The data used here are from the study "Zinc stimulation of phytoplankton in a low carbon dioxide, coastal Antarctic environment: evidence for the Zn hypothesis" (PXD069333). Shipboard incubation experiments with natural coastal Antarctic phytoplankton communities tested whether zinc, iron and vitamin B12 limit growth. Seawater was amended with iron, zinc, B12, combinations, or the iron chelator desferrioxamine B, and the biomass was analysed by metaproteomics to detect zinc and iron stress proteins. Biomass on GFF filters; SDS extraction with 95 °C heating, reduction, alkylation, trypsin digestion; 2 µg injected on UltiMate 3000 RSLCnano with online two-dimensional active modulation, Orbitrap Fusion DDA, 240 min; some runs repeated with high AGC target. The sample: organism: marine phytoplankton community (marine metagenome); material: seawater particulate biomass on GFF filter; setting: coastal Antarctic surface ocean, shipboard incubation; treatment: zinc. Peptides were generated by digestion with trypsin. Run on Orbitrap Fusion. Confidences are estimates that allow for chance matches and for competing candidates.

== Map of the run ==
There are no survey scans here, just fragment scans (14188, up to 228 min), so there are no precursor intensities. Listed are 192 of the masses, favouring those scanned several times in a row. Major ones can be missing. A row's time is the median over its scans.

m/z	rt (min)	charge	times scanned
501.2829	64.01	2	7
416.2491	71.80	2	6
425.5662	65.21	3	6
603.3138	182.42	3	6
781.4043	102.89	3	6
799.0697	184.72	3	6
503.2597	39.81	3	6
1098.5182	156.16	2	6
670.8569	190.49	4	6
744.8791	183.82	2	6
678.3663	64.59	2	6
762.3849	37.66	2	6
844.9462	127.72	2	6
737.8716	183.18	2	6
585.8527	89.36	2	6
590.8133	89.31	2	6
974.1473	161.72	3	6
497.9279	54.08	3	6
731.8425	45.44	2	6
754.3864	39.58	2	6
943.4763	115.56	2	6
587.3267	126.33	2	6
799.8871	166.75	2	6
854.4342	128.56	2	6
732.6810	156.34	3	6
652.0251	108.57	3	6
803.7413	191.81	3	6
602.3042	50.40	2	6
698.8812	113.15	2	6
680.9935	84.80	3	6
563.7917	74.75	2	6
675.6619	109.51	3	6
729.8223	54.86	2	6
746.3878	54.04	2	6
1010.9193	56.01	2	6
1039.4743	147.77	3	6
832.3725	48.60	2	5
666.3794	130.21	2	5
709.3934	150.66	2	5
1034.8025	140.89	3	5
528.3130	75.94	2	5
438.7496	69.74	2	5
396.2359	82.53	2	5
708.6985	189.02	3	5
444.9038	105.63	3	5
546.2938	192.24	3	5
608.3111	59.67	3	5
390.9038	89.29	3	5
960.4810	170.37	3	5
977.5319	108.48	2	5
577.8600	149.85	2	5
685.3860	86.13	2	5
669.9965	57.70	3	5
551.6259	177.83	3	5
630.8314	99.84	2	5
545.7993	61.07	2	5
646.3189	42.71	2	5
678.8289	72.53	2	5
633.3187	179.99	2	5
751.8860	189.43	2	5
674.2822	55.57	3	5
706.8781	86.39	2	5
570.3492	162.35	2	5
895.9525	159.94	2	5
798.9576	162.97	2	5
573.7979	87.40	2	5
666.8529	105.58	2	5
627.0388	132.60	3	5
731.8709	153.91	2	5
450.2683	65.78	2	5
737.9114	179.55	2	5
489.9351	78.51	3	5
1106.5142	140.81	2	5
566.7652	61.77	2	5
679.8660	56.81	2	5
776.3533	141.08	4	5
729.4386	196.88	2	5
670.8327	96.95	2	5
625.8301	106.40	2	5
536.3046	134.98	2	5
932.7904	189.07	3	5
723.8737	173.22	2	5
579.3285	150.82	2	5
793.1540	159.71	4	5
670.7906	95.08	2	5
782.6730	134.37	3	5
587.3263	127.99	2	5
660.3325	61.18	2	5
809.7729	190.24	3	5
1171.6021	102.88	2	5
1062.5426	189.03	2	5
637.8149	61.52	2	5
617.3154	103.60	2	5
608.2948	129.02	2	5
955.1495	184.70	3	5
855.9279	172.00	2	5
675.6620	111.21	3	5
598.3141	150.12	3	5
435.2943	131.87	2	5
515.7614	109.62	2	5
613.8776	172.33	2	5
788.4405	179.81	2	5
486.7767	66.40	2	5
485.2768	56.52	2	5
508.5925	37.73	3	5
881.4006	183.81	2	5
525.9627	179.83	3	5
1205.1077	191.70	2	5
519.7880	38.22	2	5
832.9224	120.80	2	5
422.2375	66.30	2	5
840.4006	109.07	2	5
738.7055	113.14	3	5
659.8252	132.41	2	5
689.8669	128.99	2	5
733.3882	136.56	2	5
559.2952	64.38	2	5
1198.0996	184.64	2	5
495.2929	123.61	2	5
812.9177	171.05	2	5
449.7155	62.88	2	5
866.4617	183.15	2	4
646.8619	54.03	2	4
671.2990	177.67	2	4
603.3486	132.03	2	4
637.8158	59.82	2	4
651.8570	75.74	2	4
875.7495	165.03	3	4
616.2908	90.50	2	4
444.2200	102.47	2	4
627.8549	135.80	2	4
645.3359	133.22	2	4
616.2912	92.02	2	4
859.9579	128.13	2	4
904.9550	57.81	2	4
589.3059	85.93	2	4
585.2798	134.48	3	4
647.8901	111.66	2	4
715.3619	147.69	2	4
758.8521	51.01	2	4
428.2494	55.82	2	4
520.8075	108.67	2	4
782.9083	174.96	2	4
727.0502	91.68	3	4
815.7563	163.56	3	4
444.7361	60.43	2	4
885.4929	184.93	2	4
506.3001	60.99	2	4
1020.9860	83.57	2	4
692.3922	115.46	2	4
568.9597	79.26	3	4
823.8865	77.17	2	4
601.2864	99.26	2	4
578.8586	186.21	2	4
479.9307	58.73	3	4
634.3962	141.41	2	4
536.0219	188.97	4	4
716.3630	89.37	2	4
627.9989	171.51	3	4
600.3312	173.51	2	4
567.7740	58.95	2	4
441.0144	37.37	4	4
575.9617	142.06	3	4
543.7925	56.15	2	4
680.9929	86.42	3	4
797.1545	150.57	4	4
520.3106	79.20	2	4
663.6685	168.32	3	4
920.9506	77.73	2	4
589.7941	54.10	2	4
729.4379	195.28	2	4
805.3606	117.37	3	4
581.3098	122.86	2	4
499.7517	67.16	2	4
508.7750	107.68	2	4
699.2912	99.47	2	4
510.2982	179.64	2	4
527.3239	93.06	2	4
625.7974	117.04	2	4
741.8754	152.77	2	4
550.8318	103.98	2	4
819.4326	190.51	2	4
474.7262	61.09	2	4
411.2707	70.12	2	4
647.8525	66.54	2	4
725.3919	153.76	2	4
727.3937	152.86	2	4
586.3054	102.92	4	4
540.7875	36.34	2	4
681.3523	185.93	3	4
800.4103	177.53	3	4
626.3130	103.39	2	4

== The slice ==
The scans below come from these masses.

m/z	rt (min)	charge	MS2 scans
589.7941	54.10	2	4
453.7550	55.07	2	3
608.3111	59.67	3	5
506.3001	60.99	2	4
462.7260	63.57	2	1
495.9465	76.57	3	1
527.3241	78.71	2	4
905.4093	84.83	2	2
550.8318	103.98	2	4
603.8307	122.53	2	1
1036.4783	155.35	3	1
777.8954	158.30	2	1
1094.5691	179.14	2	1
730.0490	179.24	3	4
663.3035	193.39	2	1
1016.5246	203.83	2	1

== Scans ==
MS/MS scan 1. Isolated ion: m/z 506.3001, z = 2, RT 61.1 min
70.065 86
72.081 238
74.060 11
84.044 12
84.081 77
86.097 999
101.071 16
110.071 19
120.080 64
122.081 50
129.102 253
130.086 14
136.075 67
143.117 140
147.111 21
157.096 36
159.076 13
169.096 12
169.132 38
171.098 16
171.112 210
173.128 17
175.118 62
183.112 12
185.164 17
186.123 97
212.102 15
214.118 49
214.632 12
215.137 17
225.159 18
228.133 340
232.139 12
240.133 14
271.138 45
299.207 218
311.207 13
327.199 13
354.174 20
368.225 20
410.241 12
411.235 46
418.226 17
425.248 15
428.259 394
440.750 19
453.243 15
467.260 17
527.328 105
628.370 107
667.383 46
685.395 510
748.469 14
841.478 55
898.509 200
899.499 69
Ions assigned: 175.12 -> y1 | 232.14 -> y2 | 428.26 -> y4 | 527.33 -> y5 | 628.37 -> y6 | 685.40 -> y7 | 157.10 -> b2 | 214.12 -> b3 | 327.20 -> b4 | 411.24 -> y4-17 | 667.38 -> y7-18 | 467.26 -> b6-18 | 129.10 -> a2 | 186.12 -> a3 | 299.21 -> a4 | 143.12 -> internal-GI-28 | 159.08 -> internal-GT | 171.11 -> internal-GI | 228.13 -> internal-GGI | 70.07 -> immonium P | 72.08 -> immonium V | 74.06 -> immonium T | 86.10 -> immonium L/I
Top candidate: VGGIGTVPVGR
Probability: 0.99

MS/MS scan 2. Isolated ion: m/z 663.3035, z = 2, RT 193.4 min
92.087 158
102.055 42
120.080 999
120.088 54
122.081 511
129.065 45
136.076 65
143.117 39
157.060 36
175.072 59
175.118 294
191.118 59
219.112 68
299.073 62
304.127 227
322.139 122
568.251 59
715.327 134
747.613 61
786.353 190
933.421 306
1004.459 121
Ions assigned: 175.12 -> y1 | 568.25 -> y4 | 715.33 -> y5 | 786.35 -> y6 | 933.42 -> y7 | 1004.46 -> y8 | 175.07 -> b2 | 322.14 -> b3 | 157.06 -> b2-18 | 304.13 -> b3-18 | 191.12 -> internal-FA-28 | 219.11 -> internal-FA | 120.08 -> immonium F
Top candidate: SSFAFAFFMDR
Probability: 0.99

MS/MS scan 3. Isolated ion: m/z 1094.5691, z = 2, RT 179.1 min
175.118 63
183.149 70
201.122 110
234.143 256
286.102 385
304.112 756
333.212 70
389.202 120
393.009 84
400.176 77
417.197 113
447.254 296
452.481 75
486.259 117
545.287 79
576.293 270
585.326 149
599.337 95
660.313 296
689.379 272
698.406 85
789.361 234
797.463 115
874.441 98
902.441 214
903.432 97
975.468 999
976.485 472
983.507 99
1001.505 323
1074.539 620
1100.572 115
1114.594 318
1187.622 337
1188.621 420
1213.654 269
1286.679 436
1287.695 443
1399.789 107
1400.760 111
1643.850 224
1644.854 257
Ions assigned: 234.14 -> y2 | 333.21 -> y3 | 447.25 -> y4 | 576.29 -> y5 | 689.38 -> y6 | 975.47 -> y9 | 1074.54 -> y10 | 1187.62 -> y11 | 1286.68 -> y12 | 1399.79 -> y13 | 1643.85 -> y15 | 304.11 -> b3 | 417.20 -> b4 | 545.29 -> b5 | 660.31 -> b6 | 789.36 -> b7 | 902.44 -> b8 | 1001.51 -> b9 | 1114.59 -> b10 | 1213.65 -> b11 | 286.10 -> b3-18 | 983.51 -> b9-18 | 389.20 -> a4 | 874.44 -> a8 | 1188.62 -> y11+i | 1644.85 -> y15+i
Top candidate: STDIKDEIVLVGNDIENVSK
Probability: 0.99

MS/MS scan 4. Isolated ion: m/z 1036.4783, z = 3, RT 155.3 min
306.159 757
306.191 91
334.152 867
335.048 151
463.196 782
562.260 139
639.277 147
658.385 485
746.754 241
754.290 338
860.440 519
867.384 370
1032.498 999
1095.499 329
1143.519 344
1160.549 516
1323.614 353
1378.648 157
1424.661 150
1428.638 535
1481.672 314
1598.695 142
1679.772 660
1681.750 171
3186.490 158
Ions assigned: 658.39 -> y5 | 860.44 -> y7 | 1032.50 -> y9 | 1160.55 -> y10 | 1323.61 -> y11 | 1424.66 -> y12 | 1481.67 -> y13 | 1679.77 -> y15 | 334.15 -> b2 | 463.20 -> b3 | 562.26 -> b4 | 1143.52 -> b9 | 1428.64 -> b12 | 1378.65 -> y25-18^2 | 306.16 -> a2
Top candidate: FWEVISDEHGIDPTGTYQGDSDLQLER
Probability: 0.40

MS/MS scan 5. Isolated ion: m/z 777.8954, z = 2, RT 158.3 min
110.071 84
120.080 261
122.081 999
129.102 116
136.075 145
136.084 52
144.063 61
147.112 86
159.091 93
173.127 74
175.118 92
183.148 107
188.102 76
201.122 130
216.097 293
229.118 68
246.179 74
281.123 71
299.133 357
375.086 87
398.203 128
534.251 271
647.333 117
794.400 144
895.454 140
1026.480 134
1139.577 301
Ions assigned: 147.11 -> y1 | 534.25 -> y5 | 647.33 -> y6 | 794.40 -> y7 | 895.45 -> y8 | 1026.48 -> y9 | 1139.58 -> y10 | 216.10 -> b2 | 129.10 -> y1-18 | 299.13 -> b3-18 | 398.20 -> b4-18 | 188.10 -> a2 | 173.13 -> internal-TV-28 | 201.12 -> internal-TV | 120.08 -> immonium F
Top candidate: NTTVLMTFISDQGK
Probability: 0.99

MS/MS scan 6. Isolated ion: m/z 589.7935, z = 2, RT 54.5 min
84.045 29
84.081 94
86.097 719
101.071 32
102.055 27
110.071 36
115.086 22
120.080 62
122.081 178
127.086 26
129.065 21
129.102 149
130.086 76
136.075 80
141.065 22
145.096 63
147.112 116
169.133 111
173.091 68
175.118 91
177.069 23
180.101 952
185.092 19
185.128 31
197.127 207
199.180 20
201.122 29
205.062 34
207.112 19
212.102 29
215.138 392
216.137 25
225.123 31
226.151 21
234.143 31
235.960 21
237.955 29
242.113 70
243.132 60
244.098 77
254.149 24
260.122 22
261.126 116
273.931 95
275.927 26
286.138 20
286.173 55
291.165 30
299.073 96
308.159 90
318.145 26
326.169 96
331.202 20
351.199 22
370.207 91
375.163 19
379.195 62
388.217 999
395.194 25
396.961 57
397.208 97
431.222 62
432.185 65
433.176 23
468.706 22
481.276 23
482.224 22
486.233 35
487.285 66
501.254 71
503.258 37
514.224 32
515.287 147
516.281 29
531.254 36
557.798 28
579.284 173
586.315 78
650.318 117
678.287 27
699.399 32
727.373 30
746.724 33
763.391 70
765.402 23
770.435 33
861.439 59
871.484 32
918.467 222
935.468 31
Ions assigned: 147.11 -> y1 | 234.14 -> y2 | 291.17 -> y3 | 388.22 -> y4 | 487.29 -> y5 | 861.44 -> y8 | 431.22 -> y8^2 | 918.47 -> y9 | 261.13 -> b2 | 318.15 -> b3 | 129.10 -> y1-18 | 130.09 -> y1-17 | 216.14 -> y2-18 | 370.21 -> y4-18 | 197.13 -> b2-64 | 254.15 -> b3-64 | 351.20 -> b4-64 | 727.37 -> b7-64 | 557.80 -> precursor-64^2 | 242.11 -> internal-PGS | 375.16 -> internal-PNY | 432.19 -> internal-GPNY | 84.08 -> immonium K-17 | 86.10 -> immonium L/I | 136.08 -> immonium Y
Top candidate: IM(ox)GPNYVPGSK
Probability: 0.99

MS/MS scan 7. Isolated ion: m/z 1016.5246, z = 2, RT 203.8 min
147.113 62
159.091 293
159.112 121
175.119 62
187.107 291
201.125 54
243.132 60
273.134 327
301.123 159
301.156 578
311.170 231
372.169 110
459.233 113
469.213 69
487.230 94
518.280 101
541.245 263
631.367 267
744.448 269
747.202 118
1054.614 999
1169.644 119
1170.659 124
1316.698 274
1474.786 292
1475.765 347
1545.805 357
Ions assigned: 147.11 -> y1 | 518.28 -> y4 | 631.37 -> y5 | 744.45 -> y6 | 1054.61 -> y9 | 1169.64 -> y10 | 1316.70 -> y11 | 1474.79 -> y13 | 1545.81 -> y14 | 187.11 -> b2 | 301.16 -> b3 | 487.23 -> b4 | 469.21 -> b4-18 | 541.25 -> b5-17 | 159.11 -> a2 | 459.23 -> a4 | 243.13 -> internal-LE | 311.17 -> internal-PNV | 372.17 -> internal-NWA | 159.09 -> immonium W
Top candidate: SVNWAGTFDPNVLLEELK
Probability: 0.99

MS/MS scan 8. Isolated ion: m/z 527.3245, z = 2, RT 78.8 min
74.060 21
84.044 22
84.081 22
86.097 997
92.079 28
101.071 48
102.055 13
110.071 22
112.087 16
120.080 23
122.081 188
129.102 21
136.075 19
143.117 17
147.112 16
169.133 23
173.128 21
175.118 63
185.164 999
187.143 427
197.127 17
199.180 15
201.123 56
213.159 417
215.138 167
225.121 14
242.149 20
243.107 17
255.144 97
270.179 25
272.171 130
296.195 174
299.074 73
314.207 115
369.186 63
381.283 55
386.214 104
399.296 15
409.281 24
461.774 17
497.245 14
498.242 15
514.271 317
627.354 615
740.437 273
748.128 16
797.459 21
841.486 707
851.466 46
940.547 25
Ions assigned: 175.12 -> y1 | 272.17 -> y2 | 386.21 -> y3 | 514.27 -> y4 | 627.35 -> y5 | 740.44 -> y6 | 841.49 -> y7 | 940.55 -> y8 | 213.16 -> b2 | 314.21 -> b3 | 255.14 -> y2-17 | 369.19 -> y3-17 | 497.25 -> y4-17 | 461.77 -> y8-18^2 | 296.20 -> b3-18 | 409.28 -> b4-18 | 185.16 -> a2 | 173.13 -> internal-VT-28 | 187.14 -> internal-TI-28 | 197.13 -> internal-TI-18 | 201.12 -> internal-VT | 215.14 -> internal-TI | 242.15 -> internal-IQ | 243.11 -> internal-QN | 74.06 -> immonium T | 84.04 -> immonium Q-17 | 86.10 -> immonium L/I | 101.07 -> immonium Q | 112.09 -> immonium R-17
Top candidate: LVTIIQNPR
Probability: 0.75

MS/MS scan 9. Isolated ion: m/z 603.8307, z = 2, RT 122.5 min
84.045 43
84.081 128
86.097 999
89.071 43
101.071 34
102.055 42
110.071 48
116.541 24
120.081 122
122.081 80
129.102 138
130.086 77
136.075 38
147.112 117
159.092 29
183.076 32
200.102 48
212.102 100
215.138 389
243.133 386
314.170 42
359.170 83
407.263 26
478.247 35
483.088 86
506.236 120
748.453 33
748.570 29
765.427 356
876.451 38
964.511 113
Ions assigned: 147.11 -> y1 | 407.26 -> y3 | 765.43 -> y6 | 243.13 -> b2 | 314.17 -> b3 | 129.10 -> y1-18 | 130.09 -> y1-17 | 876.45 -> y7-17 | 215.14 -> a2 | 200.10 -> internal-AQ | 212.10 -> internal-PN | 359.17 -> internal-PNF | 506.24 -> internal-PNFF | 84.05 -> immonium E-18 | 84.08 -> immonium K-17 | 86.10 -> immonium L/I | 101.07 -> immonium Q | 102.06 -> immonium E | 120.08 -> immonium F
Top candidate: IEAQPNFFIK
Probability: 0.98

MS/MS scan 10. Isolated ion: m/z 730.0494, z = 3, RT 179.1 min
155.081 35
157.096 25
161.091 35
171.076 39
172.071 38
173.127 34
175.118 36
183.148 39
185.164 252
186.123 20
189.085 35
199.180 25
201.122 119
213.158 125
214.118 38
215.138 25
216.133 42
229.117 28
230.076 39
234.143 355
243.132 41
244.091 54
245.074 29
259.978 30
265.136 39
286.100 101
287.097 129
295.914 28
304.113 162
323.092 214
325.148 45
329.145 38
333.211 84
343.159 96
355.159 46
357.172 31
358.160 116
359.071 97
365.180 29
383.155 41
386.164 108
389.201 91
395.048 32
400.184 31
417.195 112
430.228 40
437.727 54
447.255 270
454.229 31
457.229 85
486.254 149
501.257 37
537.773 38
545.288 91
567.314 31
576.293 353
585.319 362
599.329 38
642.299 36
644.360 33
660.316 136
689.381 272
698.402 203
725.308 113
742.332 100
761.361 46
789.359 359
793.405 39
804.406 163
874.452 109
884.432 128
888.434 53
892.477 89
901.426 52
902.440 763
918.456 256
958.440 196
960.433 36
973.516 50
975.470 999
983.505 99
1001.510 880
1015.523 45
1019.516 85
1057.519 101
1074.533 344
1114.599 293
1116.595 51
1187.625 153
Same neutral mass as scan 3, in a different charge state and at about the same time. Shared peaks include that scan's y2, y3, y4, y5, y6, y9, y10 and y11.
Ions assigned: 234.14 -> y2 | 333.21 -> y3 | 447.26 -> y4 | 576.29 -> y5 | 689.38 -> y6 | 804.41 -> y7 | 918.46 -> y8 | 975.47 -> y9 | 1074.53 -> y10 | 537.77 -> y10^2 | 1187.63 -> y11 | 189.09 -> b2 | 304.11 -> b3 | 417.20 -> b4 | 545.29 -> b5 | 660.32 -> b6 | 789.36 -> b7 | 902.44 -> b8 | 1001.51 -> b9 | 501.26 -> b9^2 | 1114.60 -> b10 | 216.13 -> y2-18 | 430.23 -> y4-17 | 901.43 -> y8-17 | 958.44 -> y9-17 | 1057.52 -> y10-17 | 171.08 -> b2-18 | 286.10 -> b3-18 | 642.30 -> b6-18 | 884.43 -> b8-18 | 983.51 -> b9-18 | 161.09 -> a2 | 389.20 -> a4 | 761.36 -> a7 | 874.45 -> a8 | 973.52 -> a9 | 157.10 -> internal-VG | 172.07 -> internal-GN | 185.16 -> internal-IV-28 | 186.12 -> internal-NV-28 | 201.12 -> internal-DI-28 | 213.16 -> internal-IV | 214.12 -> internal-NV | 215.14 -> internal-EI-28 | 229.12 -> internal-DI | 230.08 -> internal-ND | 243.13 -> internal-EI | 244.09 -> internal-EN | 245.07 -> internal-DE | 287.10 -> internal-GND | 343.16 -> internal-NDI | 357.17 -> internal-IEN | 358.16 -> internal-DEI | 386.16 -> internal-VGND | 400.18 -> internal-GNDI | 457.23 -> internal-DEIV | 486.25 -> internal-IKDE
Top candidate: STDIKDEIVLVGNDIENVSK
Probability: 0.99

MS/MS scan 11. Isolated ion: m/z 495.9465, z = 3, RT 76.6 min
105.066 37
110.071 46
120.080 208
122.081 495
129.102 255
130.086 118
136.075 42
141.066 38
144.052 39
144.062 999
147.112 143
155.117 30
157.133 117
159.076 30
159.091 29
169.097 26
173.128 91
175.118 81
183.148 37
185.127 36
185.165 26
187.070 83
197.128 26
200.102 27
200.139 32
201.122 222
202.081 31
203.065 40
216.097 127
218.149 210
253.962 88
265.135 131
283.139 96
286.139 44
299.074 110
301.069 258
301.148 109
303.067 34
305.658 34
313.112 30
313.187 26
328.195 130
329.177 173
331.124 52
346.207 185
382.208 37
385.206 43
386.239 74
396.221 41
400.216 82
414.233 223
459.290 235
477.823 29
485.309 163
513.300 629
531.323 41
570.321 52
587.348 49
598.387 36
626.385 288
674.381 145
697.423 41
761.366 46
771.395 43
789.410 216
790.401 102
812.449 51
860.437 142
Ions assigned: 147.11 -> y1 | 218.15 -> y2 | 346.21 -> y3 | 459.29 -> y4 | 587.35 -> y5 | 674.38 -> y6 | 789.41 -> y7 | 860.44 -> y8 | 301.15 -> b3 | 414.23 -> b4 | 513.30 -> b5 | 626.39 -> b6 | 697.42 -> b7 | 812.45 -> b8 | 129.10 -> y1-18 | 130.09 -> y1-17 | 200.14 -> y2-18 | 201.12 -> y2-17 | 328.20 -> y3-18 | 329.18 -> y3-17 | 570.32 -> y5-17 | 771.40 -> y7-18 | 169.10 -> b2-17 | 283.14 -> b3-18 | 396.22 -> b4-18 | 386.24 -> a4 | 485.31 -> a5 | 598.39 -> a6 | 157.13 -> internal-LA-28 | 159.08 -> internal-AD-28 | 185.13 -> internal-LA | 187.07 -> internal-AD | 200.10 -> internal-QA | 203.07 -> internal-DS | 216.10 -> internal-SQ | 286.14 -> internal-GDL | 313.11 -> internal-DSQ-18 | 313.19 -> internal-LQA | 331.12 -> internal-DSQ | 385.21 -> internal-GDLV
Top candidate: KGDLVLADSQLQAK
Probability: 0.99

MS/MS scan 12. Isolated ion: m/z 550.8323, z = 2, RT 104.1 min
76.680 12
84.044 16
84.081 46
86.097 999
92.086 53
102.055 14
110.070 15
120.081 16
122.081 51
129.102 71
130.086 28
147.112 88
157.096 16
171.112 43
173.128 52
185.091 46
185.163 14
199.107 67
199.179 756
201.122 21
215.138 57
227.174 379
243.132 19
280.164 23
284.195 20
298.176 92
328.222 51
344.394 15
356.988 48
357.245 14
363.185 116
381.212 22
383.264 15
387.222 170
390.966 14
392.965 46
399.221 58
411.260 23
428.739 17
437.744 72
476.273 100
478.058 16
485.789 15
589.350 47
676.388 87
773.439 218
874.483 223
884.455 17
Ions assigned: 147.11 -> y1 | 363.19 -> y3 | 476.27 -> y4 | 589.35 -> y5 | 676.39 -> y6 | 773.44 -> y7 | 387.22 -> y7^2 | 874.48 -> y8 | 437.74 -> y8^2 | 227.17 -> b2 | 328.22 -> b3 | 129.10 -> y1-18 | 130.09 -> y1-17 | 428.74 -> y8-18^2 | 199.18 -> a2 | 157.10 -> internal-PS-28 | 171.11 -> internal-TP-28 | 173.13 -> internal-SI-28 | 185.09 -> internal-PS | 199.11 -> internal-TP | 201.12 -> internal-SI | 215.14 -> internal-IT | 280.16 -> internal-PSI-18 | 298.18 -> internal-PSI | 399.22 -> internal-ITPS | 411.26 -> internal-PSII | 84.04 -> immonium E-18 | 84.08 -> immonium K-17 | 86.10 -> immonium L/I | 102.06 -> immonium E
Top candidate: LITPSIISEK
Probability: 0.99

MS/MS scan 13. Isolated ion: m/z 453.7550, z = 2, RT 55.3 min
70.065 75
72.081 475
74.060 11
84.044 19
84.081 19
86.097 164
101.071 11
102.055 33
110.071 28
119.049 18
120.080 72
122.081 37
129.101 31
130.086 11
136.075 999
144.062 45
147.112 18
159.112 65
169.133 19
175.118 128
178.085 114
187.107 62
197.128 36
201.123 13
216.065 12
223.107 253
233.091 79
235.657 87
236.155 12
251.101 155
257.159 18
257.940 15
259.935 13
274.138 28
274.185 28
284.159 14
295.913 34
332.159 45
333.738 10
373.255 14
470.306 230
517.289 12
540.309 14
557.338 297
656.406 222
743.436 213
Ions assigned: 175.12 -> y1 | 274.19 -> y2 | 373.26 -> y3 | 470.31 -> y4 | 235.66 -> y4^2 | 557.34 -> y5 | 656.41 -> y6 | 743.44 -> y7 | 251.10 -> b2 | 257.16 -> y2-17 | 540.31 -> y5-17 | 233.09 -> b2-18 | 332.16 -> b3-18 | 223.11 -> a2 | 159.11 -> internal-SV-28 | 169.13 -> internal-PV-28 | 187.11 -> internal-SV | 197.13 -> internal-PV | 274.14 -> internal-SVS | 284.16 -> internal-VSP | 70.07 -> immonium P | 72.08 -> immonium V | 136.08 -> immonium Y
Top candidate: YSVSPVVR
Probability: 0.99

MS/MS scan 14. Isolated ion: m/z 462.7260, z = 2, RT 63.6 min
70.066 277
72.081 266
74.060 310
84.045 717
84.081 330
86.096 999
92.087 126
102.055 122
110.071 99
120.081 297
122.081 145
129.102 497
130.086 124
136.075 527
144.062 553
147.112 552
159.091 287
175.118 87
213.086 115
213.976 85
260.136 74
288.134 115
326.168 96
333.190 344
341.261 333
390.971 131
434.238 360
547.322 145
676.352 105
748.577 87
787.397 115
Ions assigned: no ion series assigned
Top candidate: none found

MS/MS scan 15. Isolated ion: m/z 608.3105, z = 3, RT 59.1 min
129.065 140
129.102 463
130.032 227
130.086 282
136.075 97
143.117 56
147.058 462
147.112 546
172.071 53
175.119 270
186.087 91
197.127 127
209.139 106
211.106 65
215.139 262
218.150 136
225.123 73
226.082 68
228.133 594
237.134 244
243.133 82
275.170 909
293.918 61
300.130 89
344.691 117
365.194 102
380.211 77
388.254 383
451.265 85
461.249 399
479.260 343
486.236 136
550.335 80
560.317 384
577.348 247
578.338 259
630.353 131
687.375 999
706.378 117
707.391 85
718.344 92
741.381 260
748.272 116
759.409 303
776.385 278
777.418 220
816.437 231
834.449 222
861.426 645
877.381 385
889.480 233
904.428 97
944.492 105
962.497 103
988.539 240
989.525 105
Ions assigned: 147.11 -> y1 | 218.15 -> y2 | 275.17 -> y3 | 388.25 -> y4 | 630.35 -> y6 | 687.38 -> y7 | 861.43 -> y8 | 741.38 -> y14^2 | 243.13 -> b2 | 479.26 -> b4 | 578.34 -> b5 | 706.38 -> b6 | 777.42 -> b7 | 834.45 -> b8 | 962.50 -> b9 | 718.34 -> b13^2 | 129.10 -> y1-18 | 130.09 -> y1-17 | 225.12 -> b2-18 | 461.25 -> b4-18 | 560.32 -> b5-18 | 344.69 -> b6-18^2 | 759.41 -> b7-18 | 380.21 -> b7-18^2 | 816.44 -> b8-18 | 944.49 -> b9-18 | 215.14 -> a2 | 451.27 -> a4 | 550.34 -> a5 | 129.07 -> internal-AG | 172.07 -> internal-GN | 186.09 -> internal-GQ | 209.14 -> internal-VH-28 | 228.13 -> internal-VQ | 237.13 -> internal-VH | 300.13 -> internal-GNQ | 365.19 -> internal-HVQ
Top candidate: EIVHVQAGQC(pam)GNQIGAK
Probability: 0.90

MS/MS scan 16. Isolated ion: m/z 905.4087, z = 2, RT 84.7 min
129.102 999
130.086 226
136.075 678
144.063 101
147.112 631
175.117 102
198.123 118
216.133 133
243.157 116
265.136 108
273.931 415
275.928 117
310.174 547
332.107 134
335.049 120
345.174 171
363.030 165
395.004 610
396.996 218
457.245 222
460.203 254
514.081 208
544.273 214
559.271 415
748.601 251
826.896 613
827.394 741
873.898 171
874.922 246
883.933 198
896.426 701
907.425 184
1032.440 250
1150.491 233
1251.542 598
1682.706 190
Ions assigned: 147.11 -> y1 | 310.17 -> y2 | 457.25 -> y3 | 544.27 -> y4 | 907.43 -> y7 | 1150.49 -> y9 | 1251.54 -> y10 | 216.13 -> b2 | 345.17 -> b3 | 460.20 -> b4 | 559.27 -> b5 | 1032.44 -> b9 | 129.10 -> y1-18 | 130.09 -> y1-17 | 198.12 -> b2-18 | 332.11 -> internal-SED | 136.08 -> immonium Y
Top candidate: KSEDVTNEEYASFYK
Probability: 0.99

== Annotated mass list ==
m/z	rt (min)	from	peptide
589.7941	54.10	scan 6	IM(ox)GPNYVPGSK
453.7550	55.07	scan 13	YSVSPVVR
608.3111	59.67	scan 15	EIVHVQAGQC(pam)GNQIGAK
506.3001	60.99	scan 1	VGGIGTVPVGR
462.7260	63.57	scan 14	unknown
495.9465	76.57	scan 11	KGDLVLADSQLQAK
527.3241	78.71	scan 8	LVTIIQNPR (uncertain)
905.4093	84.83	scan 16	KSEDVTNEEYASFYK
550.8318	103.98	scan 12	LITPSIISEK
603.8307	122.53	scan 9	IEAQPNFFIK
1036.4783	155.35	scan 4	FWEVISDEHGIDPTGTYQGDSDLQLER (only a guess)
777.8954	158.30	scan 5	NTTVLMTFISDQGK
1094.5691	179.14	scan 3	STDIKDEIVLVGNDIENVSK
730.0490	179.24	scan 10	STDIKDEIVLVGNDIENVSK
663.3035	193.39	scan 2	SSFAFAFFMDR
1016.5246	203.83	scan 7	SVNWAGTFDPNVLLEELK